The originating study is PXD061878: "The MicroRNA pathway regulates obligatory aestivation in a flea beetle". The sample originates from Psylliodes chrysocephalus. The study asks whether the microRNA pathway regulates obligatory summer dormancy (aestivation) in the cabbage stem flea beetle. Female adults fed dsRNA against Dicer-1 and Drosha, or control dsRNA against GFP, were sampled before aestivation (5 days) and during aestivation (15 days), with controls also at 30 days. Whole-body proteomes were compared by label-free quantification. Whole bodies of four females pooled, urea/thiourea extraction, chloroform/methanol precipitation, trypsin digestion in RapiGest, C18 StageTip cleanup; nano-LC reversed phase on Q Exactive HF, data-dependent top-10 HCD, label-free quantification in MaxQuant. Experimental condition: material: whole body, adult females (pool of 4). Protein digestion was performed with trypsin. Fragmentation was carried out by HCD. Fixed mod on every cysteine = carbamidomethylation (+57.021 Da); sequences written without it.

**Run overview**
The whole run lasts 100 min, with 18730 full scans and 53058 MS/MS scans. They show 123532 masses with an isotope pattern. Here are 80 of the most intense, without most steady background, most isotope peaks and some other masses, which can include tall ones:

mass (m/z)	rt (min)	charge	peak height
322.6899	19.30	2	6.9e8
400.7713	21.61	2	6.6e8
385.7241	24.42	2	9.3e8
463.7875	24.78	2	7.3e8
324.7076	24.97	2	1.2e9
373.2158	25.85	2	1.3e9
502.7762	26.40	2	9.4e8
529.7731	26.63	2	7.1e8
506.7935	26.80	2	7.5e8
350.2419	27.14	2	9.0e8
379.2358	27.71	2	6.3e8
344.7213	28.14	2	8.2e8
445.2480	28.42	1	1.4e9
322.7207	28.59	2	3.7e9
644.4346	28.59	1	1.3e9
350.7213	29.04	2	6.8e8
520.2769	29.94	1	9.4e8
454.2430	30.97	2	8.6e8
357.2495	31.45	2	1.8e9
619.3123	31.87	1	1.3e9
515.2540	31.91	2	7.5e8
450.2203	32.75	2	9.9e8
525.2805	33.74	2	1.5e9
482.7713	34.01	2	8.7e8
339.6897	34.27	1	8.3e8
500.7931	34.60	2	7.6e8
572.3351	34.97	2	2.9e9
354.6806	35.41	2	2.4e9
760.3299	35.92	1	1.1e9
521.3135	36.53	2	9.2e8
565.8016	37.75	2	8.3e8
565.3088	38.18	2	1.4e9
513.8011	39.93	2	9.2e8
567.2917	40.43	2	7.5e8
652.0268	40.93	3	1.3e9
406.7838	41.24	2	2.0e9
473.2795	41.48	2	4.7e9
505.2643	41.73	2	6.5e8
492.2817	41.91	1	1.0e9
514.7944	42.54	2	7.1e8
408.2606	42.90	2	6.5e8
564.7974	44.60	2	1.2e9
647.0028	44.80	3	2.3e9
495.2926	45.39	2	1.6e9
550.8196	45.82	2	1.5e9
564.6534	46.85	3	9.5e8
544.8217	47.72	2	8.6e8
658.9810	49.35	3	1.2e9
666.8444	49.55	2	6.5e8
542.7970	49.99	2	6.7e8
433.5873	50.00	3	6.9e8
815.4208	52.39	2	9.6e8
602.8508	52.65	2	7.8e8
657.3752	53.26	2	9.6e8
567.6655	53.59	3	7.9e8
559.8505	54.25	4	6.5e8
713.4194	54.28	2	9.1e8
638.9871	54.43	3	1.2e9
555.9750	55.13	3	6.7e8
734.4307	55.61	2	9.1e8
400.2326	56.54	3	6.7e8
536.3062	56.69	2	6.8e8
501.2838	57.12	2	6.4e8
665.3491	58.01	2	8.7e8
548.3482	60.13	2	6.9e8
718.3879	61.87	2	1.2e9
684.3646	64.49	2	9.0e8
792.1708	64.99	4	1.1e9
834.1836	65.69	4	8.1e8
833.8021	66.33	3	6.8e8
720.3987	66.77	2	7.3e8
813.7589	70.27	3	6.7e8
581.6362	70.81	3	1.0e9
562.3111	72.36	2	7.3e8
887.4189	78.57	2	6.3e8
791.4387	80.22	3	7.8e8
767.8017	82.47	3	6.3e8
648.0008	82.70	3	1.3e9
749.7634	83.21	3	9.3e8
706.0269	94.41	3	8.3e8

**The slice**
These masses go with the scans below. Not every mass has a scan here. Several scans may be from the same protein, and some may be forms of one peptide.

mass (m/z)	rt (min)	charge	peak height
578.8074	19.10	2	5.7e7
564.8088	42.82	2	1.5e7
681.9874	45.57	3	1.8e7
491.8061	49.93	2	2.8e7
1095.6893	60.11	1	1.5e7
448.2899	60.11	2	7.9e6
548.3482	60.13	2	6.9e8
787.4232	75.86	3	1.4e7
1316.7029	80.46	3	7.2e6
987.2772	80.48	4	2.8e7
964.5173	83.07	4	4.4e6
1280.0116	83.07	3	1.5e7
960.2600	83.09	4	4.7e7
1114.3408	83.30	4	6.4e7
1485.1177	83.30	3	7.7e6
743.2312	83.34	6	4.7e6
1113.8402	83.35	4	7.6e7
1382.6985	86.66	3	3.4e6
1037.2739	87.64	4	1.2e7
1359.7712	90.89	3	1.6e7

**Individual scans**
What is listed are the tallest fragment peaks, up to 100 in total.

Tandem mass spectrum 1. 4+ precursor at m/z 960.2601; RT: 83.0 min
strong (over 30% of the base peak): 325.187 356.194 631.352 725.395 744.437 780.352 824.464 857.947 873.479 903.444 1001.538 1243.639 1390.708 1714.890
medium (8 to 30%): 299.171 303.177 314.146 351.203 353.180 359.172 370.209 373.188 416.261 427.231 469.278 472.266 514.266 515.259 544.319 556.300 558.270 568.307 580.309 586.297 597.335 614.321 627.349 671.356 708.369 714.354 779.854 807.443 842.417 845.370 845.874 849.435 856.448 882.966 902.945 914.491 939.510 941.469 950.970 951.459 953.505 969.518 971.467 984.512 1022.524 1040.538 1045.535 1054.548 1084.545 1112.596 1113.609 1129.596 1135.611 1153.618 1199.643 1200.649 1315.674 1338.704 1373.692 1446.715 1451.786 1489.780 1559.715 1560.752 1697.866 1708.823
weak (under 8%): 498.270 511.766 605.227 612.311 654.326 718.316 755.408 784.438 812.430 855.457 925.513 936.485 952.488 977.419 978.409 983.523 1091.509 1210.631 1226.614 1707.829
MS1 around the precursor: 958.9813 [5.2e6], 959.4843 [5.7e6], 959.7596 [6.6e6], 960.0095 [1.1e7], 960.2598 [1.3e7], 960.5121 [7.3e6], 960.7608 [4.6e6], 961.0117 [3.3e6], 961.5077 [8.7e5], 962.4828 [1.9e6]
First choice: VQQLQQVESLGQLGQQLMIPQVFNQQEISQLQR via the M+2 peak
Assignment confidence: 99%
Interpreted peaks:
303.177 y2
416.261 y3
544.319 y4
631.352 y5
744.437 y6
873.479 y7
1001.538 y8
1129.596 y9
1243.639 y10
1390.708 y11
1489.780 y12
1714.890 y14
857.947 y14^2
914.491 y15^2
356.194 b3
469.278 b4
597.335 b5
725.395 b6
824.464 b7
953.505 b8
1040.538 b9
1153.618 b10
1338.704 b12
1451.786 b13
614.321 y5-NH3
856.448 y7-NH3
983.523 y8-H2O
984.512 y8-NH3
556.300 y9-H2O^2
1226.614 y10-NH3
1373.692 y11-NH3
1697.866 y14-NH3
849.435 y14-NH3^2
580.309 b5-NH3
708.369 b6-NH3
807.443 b7-NH3
936.485 b8-NH3
1022.524 b9-H2O
1135.611 b10-H2O
925.513 a8
299.171 internal LGQ
314.146 internal GQQ
325.187 internal PQV
370.209 internal QQL
373.188 internal QLM
427.231 internal QLGQ
498.270 internal QQLQ
586.297 internal PQVFN
714.354 internal PQVFNQ

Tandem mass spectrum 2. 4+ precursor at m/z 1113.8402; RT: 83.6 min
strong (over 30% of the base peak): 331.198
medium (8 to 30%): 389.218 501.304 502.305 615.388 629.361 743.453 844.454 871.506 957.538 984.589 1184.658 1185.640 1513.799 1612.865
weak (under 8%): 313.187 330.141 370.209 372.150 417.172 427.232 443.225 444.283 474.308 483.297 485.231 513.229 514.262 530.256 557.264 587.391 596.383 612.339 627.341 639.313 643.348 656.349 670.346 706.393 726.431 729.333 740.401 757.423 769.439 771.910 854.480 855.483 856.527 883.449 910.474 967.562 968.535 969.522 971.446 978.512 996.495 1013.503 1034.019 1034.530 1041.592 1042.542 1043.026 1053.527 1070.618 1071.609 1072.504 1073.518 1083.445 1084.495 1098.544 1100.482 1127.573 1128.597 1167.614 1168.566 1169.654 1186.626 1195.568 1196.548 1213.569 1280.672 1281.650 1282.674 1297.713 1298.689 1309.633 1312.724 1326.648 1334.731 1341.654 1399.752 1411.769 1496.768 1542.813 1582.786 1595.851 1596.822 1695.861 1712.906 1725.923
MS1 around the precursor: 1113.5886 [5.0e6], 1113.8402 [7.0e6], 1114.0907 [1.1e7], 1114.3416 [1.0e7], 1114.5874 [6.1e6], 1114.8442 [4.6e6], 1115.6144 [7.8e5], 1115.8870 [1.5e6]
First choice: FQLILQQIGQQNMGLNQELLSSQNIVNSQNILSQQGLPSK via the M+1 peak
Assignment confidence: 70%
Also possible: FQLILQQIGQQNMGLNQELLSSQN[+0.9840]IVNSQNILSQQGLPSK [10%]; FQLILQQIGQQNMGLN[+0.9840]QELLSSQNIVNSQNILSQQGLPSK [5%]
Either deamidation, or the instrument picked a heavier isotope.
Interpreted peaks under the best match:
331.198 y3
444.283 y4
501.304 y5
629.361 y6
757.423 y7
844.454 y8
957.538 y9
1070.618 y10
1184.658 y11
1312.724 y12
1399.752 y13
1513.799 y14
1612.865 y15
389.218 b3
502.305 b4
615.388 b5
743.453 b6
871.506 b7
984.589 b8
1297.713 b11
1411.769 b12
1542.813 b13
1712.906 b15
313.187 y3-H2O
483.297 y5-H2O
612.339 y6-NH3
740.401 y7-NH3
370.209 y7-H2O^2
1496.768 y14-NH3
1595.851 y15-NH3
854.480 b7-NH3
967.562 b8-NH3
474.308 a4
587.391 a5
330.141 internal SQN
372.150 internal NQE
417.172 internal SSQN
427.232 internal QQIG
443.225 internal SQNI
855.483 b7-NH3 isotope

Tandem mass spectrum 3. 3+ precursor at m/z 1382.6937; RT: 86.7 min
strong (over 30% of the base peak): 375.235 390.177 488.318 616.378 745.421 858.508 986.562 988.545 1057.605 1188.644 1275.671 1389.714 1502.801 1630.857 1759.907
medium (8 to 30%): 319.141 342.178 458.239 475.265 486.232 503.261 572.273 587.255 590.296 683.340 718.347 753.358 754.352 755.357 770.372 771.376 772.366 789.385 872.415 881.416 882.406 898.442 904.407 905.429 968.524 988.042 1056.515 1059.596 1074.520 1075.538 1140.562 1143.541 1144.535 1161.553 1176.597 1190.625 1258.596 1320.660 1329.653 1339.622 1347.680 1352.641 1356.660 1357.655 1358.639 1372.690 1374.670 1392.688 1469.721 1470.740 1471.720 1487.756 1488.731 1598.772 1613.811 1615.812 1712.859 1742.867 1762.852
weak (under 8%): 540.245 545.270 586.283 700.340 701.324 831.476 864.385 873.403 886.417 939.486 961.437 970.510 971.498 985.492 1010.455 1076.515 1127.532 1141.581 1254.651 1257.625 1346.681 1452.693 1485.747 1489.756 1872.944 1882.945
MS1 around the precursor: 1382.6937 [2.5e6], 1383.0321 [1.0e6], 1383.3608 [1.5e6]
First choice: GFNALSQAN[+0.9840]GLSNVIQSNNLNNIEQLNSMAQLEQIISR via the M+2 peak
Assignment confidence: 90%
Interpreted peaks:
375.235 y3
488.318 y4
616.378 y5
745.421 y6
858.508 y7
986.562 y8
1057.605 y9
1188.644 y10
1275.671 y11
1389.714 y12
1502.801 y13
1630.857 y14
1759.907 y15
319.141 b3
390.177 b4
503.261 b5
590.296 b6
718.347 b7
789.385 b8
961.437 b10
1074.520 b11
1161.553 b12
1374.670 b14
1487.756 b15
1615.812 b16
1372.690 y12-NH3
1742.867 y15-NH3
1320.660 y23-NH3^2
486.232 b5-NH3
700.340 b7-H2O
701.324 b7-NH3
771.376 b8-H2O
772.366 b8-NH3
1056.515 b11-H2O
1143.541 b12-H2O
1144.535 b12-NH3
1356.660 b14-H2O
1598.772 b16-NH3
475.265 a5
342.178 internal NNL
1357.655 b14-H2O isotope

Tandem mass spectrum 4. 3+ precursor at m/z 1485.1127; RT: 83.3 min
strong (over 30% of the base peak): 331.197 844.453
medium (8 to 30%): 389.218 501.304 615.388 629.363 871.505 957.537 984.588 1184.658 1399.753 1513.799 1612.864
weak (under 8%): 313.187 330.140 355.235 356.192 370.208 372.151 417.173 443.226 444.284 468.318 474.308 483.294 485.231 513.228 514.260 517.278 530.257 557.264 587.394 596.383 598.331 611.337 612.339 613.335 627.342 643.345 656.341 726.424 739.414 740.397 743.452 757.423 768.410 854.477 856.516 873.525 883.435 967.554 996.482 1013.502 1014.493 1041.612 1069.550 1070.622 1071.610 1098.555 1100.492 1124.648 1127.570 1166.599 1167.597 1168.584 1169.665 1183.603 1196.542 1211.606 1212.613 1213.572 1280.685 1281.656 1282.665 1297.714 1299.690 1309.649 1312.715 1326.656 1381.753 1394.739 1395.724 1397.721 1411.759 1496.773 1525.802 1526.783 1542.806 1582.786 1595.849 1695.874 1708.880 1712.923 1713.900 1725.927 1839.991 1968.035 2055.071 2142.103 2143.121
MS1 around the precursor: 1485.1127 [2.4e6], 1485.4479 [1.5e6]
First choice: FQLILQQIGQQNMGLN[+0.9840]QELLSSQNIVNSQNILSQQGLPSK via the M+1 peak
Assignment confidence: 50%
Also possible: FQLILQQIGQQNMGLNQELLSSQNIVNSQNILSQQGLPSK via the M+2 peak [20%]; FQLILQQIGQQNMGLNQ[+0.9840]ELLSSQNIVNSQNILSQQGLPSK via the M+1 peak [10%]; none of these [20%]
Either deamidation, or the instrument picked a heavier isotope.
Interpreted peaks under the best match:
331.197 y3
444.284 y4
501.304 y5
629.363 y6
757.423 y7
844.453 y8
957.537 y9
1070.622 y10
1184.658 y11
1312.715 y12
1399.753 y13
1513.799 y14
1612.864 y15
1725.927 y16
1839.991 y17
1968.035 y18
2055.071 y19
2142.103 y20
389.218 b3
615.388 b5
743.452 b6
871.505 b7
984.588 b8
1041.612 b9
1169.665 b10
1297.714 b11
1411.759 b12
1542.806 b13
1712.923 b15
313.187 y3-H2O
483.294 y5-H2O
612.339 y6-NH3
739.414 y7-H2O
740.397 y7-NH3
370.208 y7-H2O^2
1381.753 y13-H2O
1496.773 y14-NH3
1595.849 y15-NH3
726.424 b6-NH3
854.477 b7-NH3
967.554 b8-NH3
1280.685 b11-NH3
1394.739 b12-NH3
1525.802 b13-NH3
1582.786 b14-NH3
1695.874 b15-NH3
587.394 a5
330.140 internal SQN
355.235 internal QLI
356.192 internal QNI
417.173 internal SSQN
443.226 internal SQNI
468.318 internal QLIL
2143.121 y20 isotope

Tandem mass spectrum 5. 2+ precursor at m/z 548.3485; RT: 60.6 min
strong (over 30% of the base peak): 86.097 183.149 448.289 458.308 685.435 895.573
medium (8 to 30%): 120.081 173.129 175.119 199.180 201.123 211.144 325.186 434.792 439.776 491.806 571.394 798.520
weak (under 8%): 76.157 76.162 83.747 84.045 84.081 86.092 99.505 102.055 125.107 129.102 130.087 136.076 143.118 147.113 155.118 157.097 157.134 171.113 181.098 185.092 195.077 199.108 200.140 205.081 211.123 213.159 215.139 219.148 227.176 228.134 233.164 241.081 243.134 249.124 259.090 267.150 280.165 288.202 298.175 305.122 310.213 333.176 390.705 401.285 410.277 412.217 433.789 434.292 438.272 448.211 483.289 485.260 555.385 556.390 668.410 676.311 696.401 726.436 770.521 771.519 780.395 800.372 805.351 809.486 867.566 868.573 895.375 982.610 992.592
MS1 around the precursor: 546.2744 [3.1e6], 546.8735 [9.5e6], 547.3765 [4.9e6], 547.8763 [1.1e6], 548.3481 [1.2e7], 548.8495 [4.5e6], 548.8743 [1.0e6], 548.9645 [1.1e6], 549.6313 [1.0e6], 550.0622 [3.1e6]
First choice: ISPLNLGLLR
Assignment confidence: 99%
Interpreted peaks:
175.119 y1
288.202 y2
401.285 y3
458.308 y4
571.394 y5
685.435 y6
798.520 y7
895.573 y8
448.289 y8^2
982.610 y9
491.806 y9^2
201.123 b2
298.175 b3
668.410 y6-NH3
439.776 y8-NH3^2
483.289 y9-NH3^2
280.165 b3-H2O
173.129 a2
143.118 internal LG-CO
157.097 internal SP-CO
171.113 internal LG
183.149 internal PL-CO
185.092 internal SP
199.180 internal LL-CO
200.140 internal LN-CO
211.144 internal PL
227.176 internal LL
228.134 internal LN
325.186 internal PLN
412.217 internal SPLN
438.272 internal PLNL
86.097 Imm-L/I

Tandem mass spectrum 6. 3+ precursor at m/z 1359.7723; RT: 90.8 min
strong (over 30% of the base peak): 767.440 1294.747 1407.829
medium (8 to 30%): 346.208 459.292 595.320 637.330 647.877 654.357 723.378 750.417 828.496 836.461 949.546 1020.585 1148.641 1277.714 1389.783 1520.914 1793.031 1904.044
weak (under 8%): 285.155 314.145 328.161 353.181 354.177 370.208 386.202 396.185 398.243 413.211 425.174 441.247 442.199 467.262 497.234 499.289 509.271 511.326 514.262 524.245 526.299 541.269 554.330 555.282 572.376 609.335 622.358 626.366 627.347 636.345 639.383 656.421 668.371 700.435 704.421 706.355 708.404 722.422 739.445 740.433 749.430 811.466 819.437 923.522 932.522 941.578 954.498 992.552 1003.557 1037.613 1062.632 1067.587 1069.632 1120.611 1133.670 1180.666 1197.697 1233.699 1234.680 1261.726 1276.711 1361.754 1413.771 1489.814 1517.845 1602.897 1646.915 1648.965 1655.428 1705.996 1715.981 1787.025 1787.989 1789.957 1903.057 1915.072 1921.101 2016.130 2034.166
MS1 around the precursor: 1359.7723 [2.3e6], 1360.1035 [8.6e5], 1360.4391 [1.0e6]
First choice: IQQGQVLPQQLQQLLAQQIQSGQILPQQLQQLLAQK via the M+1 peak
Assignment confidence: 99%
Interpreted peaks:
346.208 y3
459.292 y4
572.376 y5
700.435 y6
828.496 y7
941.578 y8
1069.632 y9
1197.697 y10
1294.747 y11
647.877 y11^2
1407.829 y12
704.421 y12^2
1520.914 y13
1648.965 y14
1705.996 y15
1793.031 y16
1921.101 y17
2034.166 y18
1655.428 y29^2
370.208 b3
654.357 b6
767.440 b7
992.552 b9
1120.611 b10
1233.699 b11
1361.754 b12
1489.814 b13
1602.897 b14
1715.981 b15
1787.025 b16
1915.072 b17
811.466 y7-NH3
1180.666 y10-NH3
1277.714 y11-NH3
1904.044 y17-NH3
1646.915 y29-NH3^2
353.181 b3-NH3
636.345 b6-H2O
637.330 b6-NH3
749.430 b7-H2O
750.417 b7-NH3
626.366 a6
739.445 a7
285.155 internal GQV
314.145 internal QQG
328.161 internal AQQ
354.177 internal PQQ
386.202 internal IQSG
398.243 internal GQVL
413.211 internal QGQV
441.247 internal LAQQ
467.262 internal LPQQ
595.320 internal PQQLQ
723.378 internal PQQLQQ

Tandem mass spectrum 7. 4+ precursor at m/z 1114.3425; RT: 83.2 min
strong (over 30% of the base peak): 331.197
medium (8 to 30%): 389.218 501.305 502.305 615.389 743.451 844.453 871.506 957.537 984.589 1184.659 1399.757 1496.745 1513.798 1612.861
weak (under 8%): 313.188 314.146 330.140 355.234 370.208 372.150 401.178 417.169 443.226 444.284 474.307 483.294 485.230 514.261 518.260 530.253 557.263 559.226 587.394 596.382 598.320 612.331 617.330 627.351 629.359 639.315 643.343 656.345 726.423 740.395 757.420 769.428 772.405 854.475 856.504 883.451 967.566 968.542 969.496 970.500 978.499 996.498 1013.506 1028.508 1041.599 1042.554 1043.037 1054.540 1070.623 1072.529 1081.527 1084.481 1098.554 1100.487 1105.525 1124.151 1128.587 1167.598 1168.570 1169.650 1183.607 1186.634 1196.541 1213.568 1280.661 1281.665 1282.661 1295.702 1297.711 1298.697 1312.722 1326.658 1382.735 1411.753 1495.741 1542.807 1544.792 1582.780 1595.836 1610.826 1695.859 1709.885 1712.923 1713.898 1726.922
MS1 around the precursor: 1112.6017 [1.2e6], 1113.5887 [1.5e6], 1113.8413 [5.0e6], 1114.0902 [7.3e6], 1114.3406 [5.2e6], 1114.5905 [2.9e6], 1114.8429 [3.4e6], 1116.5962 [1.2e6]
First choice: FQLILQQIGQQNMGLNQELLSSQNIVNSQNILSQQGLPSK via the M+3 peak
Assignment confidence: 75%
Also possible: FQLILQQIGQQNMGLN[+0.9840]QELLSSQNIVNSQNILSQQGLPSK via the M+2 peak [10%]; none of these [15%]
Either deamidation, or the instrument picked a heavier isotope.
Interpreted peaks under the best match:
331.197 y3
444.284 y4
501.305 y5
629.359 y6
757.420 y7
844.453 y8
957.537 y9
1070.623 y10
1184.659 y11
1312.722 y12
1399.757 y13
1513.798 y14
1612.861 y15
389.218 b3
502.305 b4
615.389 b5
743.451 b6
871.506 b7
984.589 b8
1041.599 b9
1169.650 b10
1297.711 b11
1411.753 b12
1542.807 b13
1712.923 b15
313.188 y3-H2O
483.294 y5-H2O
612.331 y6-NH3
740.395 y7-NH3
370.208 y7-H2O^2
1295.702 y12-NH3
1382.735 y13-NH3
1595.836 y15-NH3
726.423 b6-NH3
854.475 b7-NH3
967.566 b8-NH3
474.307 a4
587.394 a5
314.146 internal GQQ
330.140 internal SQN
355.234 internal QLI
372.150 internal NQE
401.178 internal SQQG
443.226 internal SQNI

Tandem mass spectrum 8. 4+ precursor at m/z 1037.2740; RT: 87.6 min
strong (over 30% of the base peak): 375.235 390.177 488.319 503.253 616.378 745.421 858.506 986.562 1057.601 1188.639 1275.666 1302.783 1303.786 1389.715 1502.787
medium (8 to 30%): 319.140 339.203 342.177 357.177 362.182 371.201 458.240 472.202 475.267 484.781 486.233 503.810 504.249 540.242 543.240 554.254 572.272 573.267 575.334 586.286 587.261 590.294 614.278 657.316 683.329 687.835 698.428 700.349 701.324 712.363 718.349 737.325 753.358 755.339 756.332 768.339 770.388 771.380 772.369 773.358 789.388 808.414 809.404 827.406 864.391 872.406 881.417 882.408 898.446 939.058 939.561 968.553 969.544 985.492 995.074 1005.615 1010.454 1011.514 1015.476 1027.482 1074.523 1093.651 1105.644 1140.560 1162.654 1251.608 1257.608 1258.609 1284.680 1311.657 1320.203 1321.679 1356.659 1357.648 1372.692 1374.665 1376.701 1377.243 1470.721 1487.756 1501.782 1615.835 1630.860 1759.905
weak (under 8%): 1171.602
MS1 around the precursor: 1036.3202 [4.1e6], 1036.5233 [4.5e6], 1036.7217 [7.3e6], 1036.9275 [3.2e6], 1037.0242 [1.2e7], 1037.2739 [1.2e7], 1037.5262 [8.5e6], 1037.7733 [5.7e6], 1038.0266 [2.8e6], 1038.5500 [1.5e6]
First choice: GFNALSQAN[+0.9840]GLSNVIQSNNLNNIEQLNSMAQLEQIISR via the M+2 peak
Assignment confidence: 85%
Also possible: none of these [15%]
Interpreted peaks:
375.235 y3
488.319 y4
616.378 y5
745.421 y6
858.506 y7
986.562 y8
1057.601 y9
1188.639 y10
1275.666 y11
1389.715 y12
1502.787 y13
1630.860 y14
1759.905 y15
319.140 b3
390.177 b4
590.294 b6
718.349 b7
789.388 b8
1074.523 b11
1374.665 b14
1487.756 b15
968.553 y8-H2O
969.544 y8-NH3
484.781 y8-H2O^2
1372.692 y12-NH3
1376.701 y24-H2O^2
486.233 b5-NH3
573.267 b6-NH3
701.324 b7-NH3
771.380 b8-H2O
772.369 b8-NH3
1356.659 b14-H2O
1357.648 b14-NH3
1470.721 b15-NH3
362.182 a4
342.177 internal NNL
357.177 internal NIE

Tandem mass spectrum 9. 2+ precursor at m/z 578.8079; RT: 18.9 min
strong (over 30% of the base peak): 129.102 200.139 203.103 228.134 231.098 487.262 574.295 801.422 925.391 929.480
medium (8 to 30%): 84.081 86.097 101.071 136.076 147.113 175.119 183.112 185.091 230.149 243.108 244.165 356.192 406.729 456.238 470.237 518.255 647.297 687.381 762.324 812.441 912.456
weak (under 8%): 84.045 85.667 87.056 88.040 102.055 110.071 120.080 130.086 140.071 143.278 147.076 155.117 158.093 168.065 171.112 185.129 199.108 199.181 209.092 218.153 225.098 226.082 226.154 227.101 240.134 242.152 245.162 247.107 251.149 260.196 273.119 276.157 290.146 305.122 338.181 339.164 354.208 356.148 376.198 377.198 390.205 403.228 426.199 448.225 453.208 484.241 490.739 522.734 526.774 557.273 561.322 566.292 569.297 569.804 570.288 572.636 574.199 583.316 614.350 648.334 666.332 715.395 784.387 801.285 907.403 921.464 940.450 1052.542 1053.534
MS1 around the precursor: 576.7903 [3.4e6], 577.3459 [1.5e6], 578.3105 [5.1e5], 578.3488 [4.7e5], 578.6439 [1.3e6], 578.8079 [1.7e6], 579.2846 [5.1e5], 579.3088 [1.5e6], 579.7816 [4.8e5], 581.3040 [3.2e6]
First choice: NIQNLSPSQR
Assignment confidence: 99%
Interpreted peaks:
175.119 y1
390.205 y3
487.262 y4
574.295 y5
687.381 y6
801.422 y7
929.480 y8
228.134 b2
356.192 b3
470.237 b4
583.316 b5
158.093 y1-NH3
557.273 y5-NH3
784.387 y7-NH3
912.456 y8-NH3
456.238 y8-H2O^2
338.181 b3-H2O
339.164 b3-NH3
453.208 b4-NH3
566.292 b5-NH3
87.056 a1
200.139 a2
569.804 prec-H2O^2
570.288 prec-NH3^2
185.091 internal SP
242.152 internal IQ
243.108 internal QN
84.045 Imm-Q-NH3
86.097 Imm-L/I
101.071 Imm-Q

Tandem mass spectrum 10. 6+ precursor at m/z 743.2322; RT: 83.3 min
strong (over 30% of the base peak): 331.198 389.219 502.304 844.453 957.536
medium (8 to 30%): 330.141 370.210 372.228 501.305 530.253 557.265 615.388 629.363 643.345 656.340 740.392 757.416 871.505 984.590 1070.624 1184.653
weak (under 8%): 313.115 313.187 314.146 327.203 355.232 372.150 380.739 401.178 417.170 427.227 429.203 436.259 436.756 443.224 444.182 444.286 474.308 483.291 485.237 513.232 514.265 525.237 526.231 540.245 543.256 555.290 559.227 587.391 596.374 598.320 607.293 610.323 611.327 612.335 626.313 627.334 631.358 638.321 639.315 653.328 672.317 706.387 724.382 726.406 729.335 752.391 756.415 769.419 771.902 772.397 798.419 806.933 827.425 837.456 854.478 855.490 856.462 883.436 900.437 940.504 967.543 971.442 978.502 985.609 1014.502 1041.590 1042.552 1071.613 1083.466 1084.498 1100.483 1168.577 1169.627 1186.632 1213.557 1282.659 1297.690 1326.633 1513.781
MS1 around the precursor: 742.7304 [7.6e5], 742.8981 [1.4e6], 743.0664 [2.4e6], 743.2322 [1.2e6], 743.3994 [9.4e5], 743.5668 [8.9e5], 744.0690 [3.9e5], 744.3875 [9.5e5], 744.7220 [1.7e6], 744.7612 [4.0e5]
First choice: FQLILQQIGQQNMGLNQELLSSQNIVNSQNILSQQGLPSK via the M+3 peak
Assignment confidence: 75%
Also possible: FQLILQQIGQQNMGLN[+0.9840]QELLSSQNIVNSQNILSQQGLPSK via the M+2 peak [5%]; none of these [20%]
Either deamidation, or the instrument picked a heavier isotope.
Interpreted peaks under the best match:
331.198 y3
444.286 y4
501.305 y5
629.363 y6
757.416 y7
844.453 y8
957.536 y9
1070.624 y10
1184.653 y11
1513.781 y14
806.933 y15^2
389.219 b3
502.304 b4
615.388 b5
871.505 b7
984.590 b8
313.187 y3-H2O
483.291 y5-H2O
612.335 y6-NH3
740.392 y7-NH3
370.210 y7-H2O^2
827.425 y8-NH3
940.504 y9-NH3
798.419 y15-NH3^2
854.478 b7-NH3
474.308 a4
587.391 a5
314.146 internal GQQ
327.203 internal NIV
330.141 internal SQN
355.232 internal QLI
372.150 internal NQE
401.178 internal SQQG
417.170 internal SSQN
427.227 internal QQIG
443.224 internal SQNI
444.182 internal NSQN
485.237 internal LNQE

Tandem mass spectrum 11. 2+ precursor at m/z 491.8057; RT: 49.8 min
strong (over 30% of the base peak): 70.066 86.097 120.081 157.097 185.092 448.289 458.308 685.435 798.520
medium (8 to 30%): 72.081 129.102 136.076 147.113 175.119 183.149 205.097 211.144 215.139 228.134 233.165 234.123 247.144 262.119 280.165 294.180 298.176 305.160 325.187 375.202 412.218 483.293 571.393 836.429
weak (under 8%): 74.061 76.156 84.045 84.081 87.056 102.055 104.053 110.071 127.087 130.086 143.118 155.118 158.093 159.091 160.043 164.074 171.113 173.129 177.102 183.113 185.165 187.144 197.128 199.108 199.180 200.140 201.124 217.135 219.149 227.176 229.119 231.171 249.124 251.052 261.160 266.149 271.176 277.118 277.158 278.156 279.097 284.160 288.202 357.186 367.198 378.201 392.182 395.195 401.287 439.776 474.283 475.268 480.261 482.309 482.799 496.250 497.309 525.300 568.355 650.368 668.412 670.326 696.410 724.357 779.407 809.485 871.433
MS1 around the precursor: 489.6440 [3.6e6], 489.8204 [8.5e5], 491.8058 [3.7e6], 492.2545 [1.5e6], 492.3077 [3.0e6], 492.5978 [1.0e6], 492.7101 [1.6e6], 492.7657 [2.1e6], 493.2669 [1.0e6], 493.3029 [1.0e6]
Against scan 5, this peptide measures about 113.09 Da lighter. Recurring here: scan 5's y1, y2, y3, y4, y5, y6, y7 and y8^2. Shifted by that mass: scan 5's b3 to 185.092 (b2 here).
First choice: SPLNLGLLR
Assignment confidence: 99%
Interpreted peaks:
175.119 y1
288.202 y2
401.287 y3
458.308 y4
571.393 y5
685.435 y6
798.520 y7
448.289 y8^2
185.092 b2
298.176 b3
412.218 b4
525.300 b5
158.093 y1-NH3
271.176 y2-NH3
668.412 y6-NH3
439.776 y8-NH3^2
280.165 b3-H2O
395.195 b4-NH3
157.097 a2
497.309 a5
482.799 prec-H2O^2
483.293 prec-NH3^2
143.118 internal LG-CO
171.113 internal LG
183.149 internal PL-CO
199.180 internal LL-CO
200.140 internal LN-CO
211.144 internal PL
227.176 internal LL
228.134 internal LN
325.187 internal PLN
70.066 Imm-P
86.097 Imm-L/I
87.056 Imm-N

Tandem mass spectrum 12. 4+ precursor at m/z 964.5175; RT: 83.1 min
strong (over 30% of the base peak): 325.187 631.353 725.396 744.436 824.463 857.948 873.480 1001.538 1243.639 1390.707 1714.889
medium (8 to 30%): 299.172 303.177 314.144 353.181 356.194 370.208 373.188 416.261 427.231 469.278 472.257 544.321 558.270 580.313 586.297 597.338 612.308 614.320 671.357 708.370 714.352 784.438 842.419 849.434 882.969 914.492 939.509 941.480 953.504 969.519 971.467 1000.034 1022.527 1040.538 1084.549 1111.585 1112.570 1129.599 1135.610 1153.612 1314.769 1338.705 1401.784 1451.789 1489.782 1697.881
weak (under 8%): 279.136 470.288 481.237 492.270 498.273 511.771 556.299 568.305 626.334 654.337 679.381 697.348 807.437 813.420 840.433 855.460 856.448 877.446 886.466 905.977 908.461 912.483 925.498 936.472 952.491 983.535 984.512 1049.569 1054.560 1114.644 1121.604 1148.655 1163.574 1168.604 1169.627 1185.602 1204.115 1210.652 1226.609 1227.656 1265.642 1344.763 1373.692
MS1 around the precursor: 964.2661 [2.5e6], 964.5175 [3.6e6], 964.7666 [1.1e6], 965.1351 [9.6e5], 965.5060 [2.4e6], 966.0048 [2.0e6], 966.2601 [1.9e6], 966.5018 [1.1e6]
First choice: VQQLQQVESLGQLGQQLM[+15.9949]IPQVFNQQEISQLQR via the M+3 peak
Assignment confidence: 90%
Interpreted peaks:
303.177 y2
416.261 y3
544.321 y4
631.353 y5
744.436 y6
873.480 y7
1001.538 y8
1129.599 y9
1243.639 y10
1390.707 y11
1489.782 y12
1714.889 y14
857.948 y14^2
914.492 y15^2
356.194 b3
469.278 b4
597.338 b5
725.396 b6
824.463 b7
953.504 b8
1040.538 b9
1153.612 b10
1210.652 b11
1338.705 b12
1451.789 b13
614.320 y5-NH3
856.448 y7-NH3
983.535 y8-H2O
984.512 y8-NH3
492.270 y8-H2O^2
1111.585 y9-H2O
1112.570 y9-NH3
556.299 y9-H2O^2
1226.609 y10-NH3
1373.692 y11-NH3
849.434 y14-NH3^2
905.977 y15-NH3^2
580.313 b5-NH3
708.370 b6-NH3
807.437 b7-NH3
936.472 b8-NH3
1022.527 b9-H2O
1135.610 b10-H2O
299.172 internal LGQ
314.144 internal GQQ
325.187 internal PQV
370.208 internal QQL
427.231 internal QLGQ
472.257 internal PQVF
586.297 internal PQVFN

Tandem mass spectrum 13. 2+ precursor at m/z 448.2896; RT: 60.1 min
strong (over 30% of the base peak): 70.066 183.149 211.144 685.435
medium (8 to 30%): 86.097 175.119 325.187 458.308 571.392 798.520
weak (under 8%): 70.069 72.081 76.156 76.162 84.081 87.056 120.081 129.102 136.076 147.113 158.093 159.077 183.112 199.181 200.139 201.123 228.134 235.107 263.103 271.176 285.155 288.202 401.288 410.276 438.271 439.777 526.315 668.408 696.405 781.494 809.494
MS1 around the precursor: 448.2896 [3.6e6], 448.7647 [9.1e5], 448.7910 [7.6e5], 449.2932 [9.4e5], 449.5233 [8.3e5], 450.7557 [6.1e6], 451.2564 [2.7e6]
Relative to scan 11, the neutral mass is about 87.03 Da lighter. Recurring here: that scan's y1, y2, y3, y4, y5, y6 and y7. Shifted by that mass: that scan's b3 to 211.144 (b2 here), b4 to 325.187 (b3 here), b5 to 438.271 (b4 here).
First choice: PLNLGLLR
Assignment confidence: 99%
Interpreted peaks:
175.119 y1
288.202 y2
401.288 y3
458.308 y4
571.392 y5
685.435 y6
798.520 y7
211.144 b2
325.187 b3
438.271 b4
158.093 y1-NH3
271.176 y2-NH3
668.408 y6-NH3
781.494 y7-NH3
183.149 a2
410.276 a4
439.777 prec-NH3^2
200.139 internal LN-CO
228.134 internal LN
285.155 internal NLG
70.066 Imm-P
86.097 Imm-L/I
87.056 Imm-N

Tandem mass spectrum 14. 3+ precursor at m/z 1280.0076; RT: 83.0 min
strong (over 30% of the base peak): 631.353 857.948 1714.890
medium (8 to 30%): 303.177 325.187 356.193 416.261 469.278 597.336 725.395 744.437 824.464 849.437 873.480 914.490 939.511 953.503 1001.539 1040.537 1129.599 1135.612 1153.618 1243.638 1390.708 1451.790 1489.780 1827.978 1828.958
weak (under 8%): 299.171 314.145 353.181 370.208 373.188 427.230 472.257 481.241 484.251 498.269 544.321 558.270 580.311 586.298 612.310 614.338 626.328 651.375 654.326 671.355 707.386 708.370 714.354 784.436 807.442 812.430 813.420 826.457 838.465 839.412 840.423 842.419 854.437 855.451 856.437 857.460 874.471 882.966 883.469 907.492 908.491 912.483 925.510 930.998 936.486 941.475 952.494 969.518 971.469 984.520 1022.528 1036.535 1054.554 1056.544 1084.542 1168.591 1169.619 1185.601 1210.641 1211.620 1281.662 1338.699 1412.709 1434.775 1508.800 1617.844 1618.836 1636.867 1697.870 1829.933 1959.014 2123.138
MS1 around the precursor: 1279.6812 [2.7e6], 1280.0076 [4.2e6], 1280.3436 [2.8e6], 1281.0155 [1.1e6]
First choice: VQQLQQVESLGQLGQQLMIPQVFNQQEISQLQR via the M+2 peak
Assignment confidence: 98%
Interpreted peaks:
303.177 y2
416.261 y3
544.321 y4
631.353 y5
744.437 y6
873.480 y7
1001.539 y8
1129.599 y9
1243.638 y10
1390.708 y11
1489.780 y12
1617.844 y13
1714.890 y14
857.948 y14^2
1827.978 y15
914.490 y15^2
1959.014 y16
356.193 b3
469.278 b4
597.336 b5
725.395 b6
824.464 b7
953.503 b8
1040.537 b9
1153.618 b10
1210.641 b11
1338.699 b12
1451.790 b13
1508.800 b14
1636.867 b15
984.520 y8-NH3
1697.870 y14-NH3
849.437 y14-NH3^2
580.311 b5-NH3
707.386 b6-H2O
708.370 b6-NH3
807.442 b7-NH3
936.486 b8-NH3
1022.528 b9-H2O
1135.612 b10-H2O
925.510 a8
299.171 internal LGQ
314.145 internal GQQ
325.187 internal PQV
370.208 internal QQL
373.188 internal QLM
427.230 internal QLGQ
472.257 internal PQVF
498.269 internal QQLQ
586.298 internal PQVFN
714.354 internal PQVFNQ
1618.836 y13 isotope

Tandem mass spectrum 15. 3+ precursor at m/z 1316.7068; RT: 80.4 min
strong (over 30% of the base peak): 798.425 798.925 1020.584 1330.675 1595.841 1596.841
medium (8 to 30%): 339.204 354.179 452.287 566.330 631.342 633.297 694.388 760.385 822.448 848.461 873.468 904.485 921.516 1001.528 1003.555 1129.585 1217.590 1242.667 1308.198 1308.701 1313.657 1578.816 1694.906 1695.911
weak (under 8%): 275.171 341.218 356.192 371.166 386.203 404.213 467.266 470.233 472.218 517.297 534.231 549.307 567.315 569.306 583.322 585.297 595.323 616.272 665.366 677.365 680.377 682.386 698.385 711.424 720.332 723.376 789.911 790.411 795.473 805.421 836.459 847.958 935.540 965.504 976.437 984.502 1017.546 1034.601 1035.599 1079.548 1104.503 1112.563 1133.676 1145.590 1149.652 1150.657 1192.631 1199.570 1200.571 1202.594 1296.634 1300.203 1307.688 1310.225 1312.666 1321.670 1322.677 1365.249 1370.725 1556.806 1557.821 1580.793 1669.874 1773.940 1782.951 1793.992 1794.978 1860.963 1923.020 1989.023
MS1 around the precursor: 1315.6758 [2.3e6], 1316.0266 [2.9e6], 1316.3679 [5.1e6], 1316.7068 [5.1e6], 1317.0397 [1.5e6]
First choice: GQQGYVSQQQIIPQ[+0.9840]ILNQQVVPQQLQQLENLEQK via the M+2 peak
Assignment confidence: 25%
Also possible: GQQGYVSQQQIIPQILNQQ[+0.9840]VVPQQLQQLENLEQK via the M+2 peak [25%]; GQQGYVSQQQIIPQILN[+0.9840]QQVVPQQLQQLENLEQK via the M+2 peak [20%]; GQQGYVSQQQIIPQILNQQVVPQQLQQLENLEQK via the M+3 peak [10%]; none of these [20%]
Either deamidation, or the instrument picked a heavier isotope.
Interpreted peaks under the best match:
275.171 y2
404.213 y3
517.297 y4
631.342 y5
760.385 y6
873.468 y7
1001.528 y8
1129.585 y9
1242.667 y10
1370.725 y11
1595.841 y13
798.425 y13^2
1694.906 y14
847.958 y14^2
1793.992 y15
1308.701 y22^2
1365.249 y23^2
371.166 b4
534.231 b5
633.297 b6
720.332 b7
1104.503 b10
1217.590 b11
1330.675 b12
1782.951 b16
386.203 y3-H2O
984.502 y8-NH3
1112.563 y9-NH3
1578.816 y13-NH3
789.911 y13-NH3^2
1300.203 y22-NH3^2
616.272 b6-NH3
1199.570 b11-H2O
1200.571 b11-NH3
1312.666 b12-H2O
1313.657 b12-NH3
341.218 internal ILN
354.179 internal PQQ
356.192 internal LNQ
452.287 internal QIIP
470.233 internal NQQV
472.218 internal SQQQ
567.315 internal PQ[+0.9840]ILN
595.323 internal PQQLQ
723.376 internal PQQLQQ
790.411 y13-NH3^2 isotope
798.925 y13^2 isotope
848.461 y14^2 isotope
1596.841 y13 isotope
1695.911 y14 isotope

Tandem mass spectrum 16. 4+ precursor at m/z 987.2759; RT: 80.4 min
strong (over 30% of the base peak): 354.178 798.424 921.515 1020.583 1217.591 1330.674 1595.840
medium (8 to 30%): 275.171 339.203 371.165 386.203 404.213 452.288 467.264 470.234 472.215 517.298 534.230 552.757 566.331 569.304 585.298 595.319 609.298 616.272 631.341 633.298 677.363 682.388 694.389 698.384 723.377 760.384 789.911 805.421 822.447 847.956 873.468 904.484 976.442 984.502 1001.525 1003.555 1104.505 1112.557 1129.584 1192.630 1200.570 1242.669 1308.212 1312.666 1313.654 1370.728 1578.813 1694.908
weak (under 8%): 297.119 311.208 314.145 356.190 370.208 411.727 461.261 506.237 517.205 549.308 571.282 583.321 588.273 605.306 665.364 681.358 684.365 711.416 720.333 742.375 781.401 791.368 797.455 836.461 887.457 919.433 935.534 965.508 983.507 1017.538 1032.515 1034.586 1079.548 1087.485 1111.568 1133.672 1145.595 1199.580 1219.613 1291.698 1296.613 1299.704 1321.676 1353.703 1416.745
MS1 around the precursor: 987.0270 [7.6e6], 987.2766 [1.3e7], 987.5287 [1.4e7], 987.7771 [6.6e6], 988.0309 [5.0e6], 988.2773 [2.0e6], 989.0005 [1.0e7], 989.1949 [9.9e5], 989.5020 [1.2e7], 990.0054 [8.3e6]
First choice: GQQGYVSQQQIIPQILNQQVVPQQLQQLENLEQK via the M+1 peak
Assignment confidence: 95%
Interpreted peaks:
275.171 y2
404.213 y3
517.298 y4
631.341 y5
760.384 y6
873.468 y7
1001.525 y8
1129.584 y9
1242.669 y10
1370.728 y11
1595.840 y13
798.424 y13^2
1694.908 y14
847.956 y14^2
1308.212 y22^2
314.145 b3
371.165 b4
534.230 b5
633.298 b6
720.333 b7
976.442 b9
1104.505 b10
1217.591 b11
1330.674 b12
386.203 y3-H2O
742.375 y6-H2O
983.507 y8-H2O
984.502 y8-NH3
1111.568 y9-H2O
1112.557 y9-NH3
1353.703 y11-NH3
1578.813 y13-NH3
789.911 y13-NH3^2
1299.704 y22-NH3^2
297.119 b3-NH3
517.205 b5-NH3
616.272 b6-NH3
1087.485 b10-NH3
1199.580 b11-H2O
1200.570 b11-NH3
1312.666 b12-H2O
1313.654 b12-NH3
506.237 a5
605.306 a6
339.203 internal IPQ
354.178 internal PQQ
356.190 internal LNQ
370.208 internal QQI
452.288 internal QIIP
467.264 internal PQQL
470.234 internal NQQV
472.215 internal SQQQ
566.331 internal PQILN
595.319 internal PQQLQ
694.389 internal PQILNQ
723.377 internal PQQLQQ

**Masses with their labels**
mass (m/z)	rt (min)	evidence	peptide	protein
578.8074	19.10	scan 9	NIQNLSPSQR	Uncharacterized protein (A0A9P0CFR6)
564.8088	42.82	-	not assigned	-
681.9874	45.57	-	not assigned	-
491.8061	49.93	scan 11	SPLNLGLLR	Uncharacterized protein (A0A9P0CFR6)
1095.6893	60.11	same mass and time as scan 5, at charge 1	ISPLNLGLLR	Uncharacterized protein (A0A9P0CFR6)
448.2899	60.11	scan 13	PLNLGLLR	Uncharacterized protein (A0A9P0CFR6)
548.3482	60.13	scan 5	ISPLNLGLLR	Uncharacterized protein (A0A9P0CFR6)
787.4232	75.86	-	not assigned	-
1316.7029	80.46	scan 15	GQQGYVSQQQIIPQ[+0.9840]ILNQQVVPQQLQQLENLEQK via the M+2 peak (uncertain)	Uncharacterized protein (A0A9P0CFR6)
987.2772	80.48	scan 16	GQQGYVSQQQIIPQILNQQVVPQQLQQLENLEQK via the M+1 peak	Uncharacterized protein (A0A9P0CFR6)
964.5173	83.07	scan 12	VQQLQQVESLGQLGQQLM[+15.9949]IPQVFNQQEISQLQR via the M+3 peak	Uncharacterized protein (A0A9P0CFR6)
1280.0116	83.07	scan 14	VQQLQQVESLGQLGQQLMIPQVFNQQEISQLQR via the M+2 peak	Uncharacterized protein (A0A9P0CFR6)
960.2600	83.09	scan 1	VQQLQQVESLGQLGQQLMIPQVFNQQEISQLQR via the M+2 peak	Uncharacterized protein (A0A9P0CFR6)
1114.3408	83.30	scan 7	FQLILQQIGQQNMGLNQELLSSQNIVNSQNILSQQGLPSK via the M+3 peak (uncertain)	Uncharacterized protein (A0A9P0CFR6)
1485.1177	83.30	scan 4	FQLILQQIGQQNMGLN[+0.9840]QELLSSQNIVNSQNILSQQGLPSK via the M+1 peak (uncertain)	Uncharacterized protein (A0A9P0CFR6)
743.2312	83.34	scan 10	FQLILQQIGQQNMGLNQELLSSQNIVNSQNILSQQGLPSK via the M+3 peak (uncertain)	Uncharacterized protein (A0A9P0CFR6), if the peptide is right
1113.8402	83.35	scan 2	FQLILQQIGQQNMGLNQELLSSQNIVNSQNILSQQGLPSK via the M+1 peak (uncertain)	Uncharacterized protein (A0A9P0CFR6)
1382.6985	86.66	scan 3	GFNALSQAN[+0.9840]GLSNVIQSNNLNNIEQLNSMAQLEQIISR via the M+2 peak	Uncharacterized protein (A0A9P0CFR6)
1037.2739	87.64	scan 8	GFNALSQAN[+0.9840]GLSNVIQSNNLNNIEQLNSMAQLEQIISR via the M+2 peak	Uncharacterized protein (A0A9P0CFR6)
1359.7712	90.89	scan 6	IQQGQVLPQQLQQLLAQQIQSGQILPQQLQQLLAQK via the M+1 peak	Uncharacterized protein (A0A9P0CFR6)

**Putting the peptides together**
- Scans 1, 2, 3, 4, 5, 6, 7, 8, 9, 11, 12, 13, 14, 15 and 16: 9 peptides of Uncharacterized protein (PSYICH_LOCUS1829, A0A9P0CFR6). These scans cover residues 156-320 and 386-421 of its 554 residues. Scan 10 may belong here too.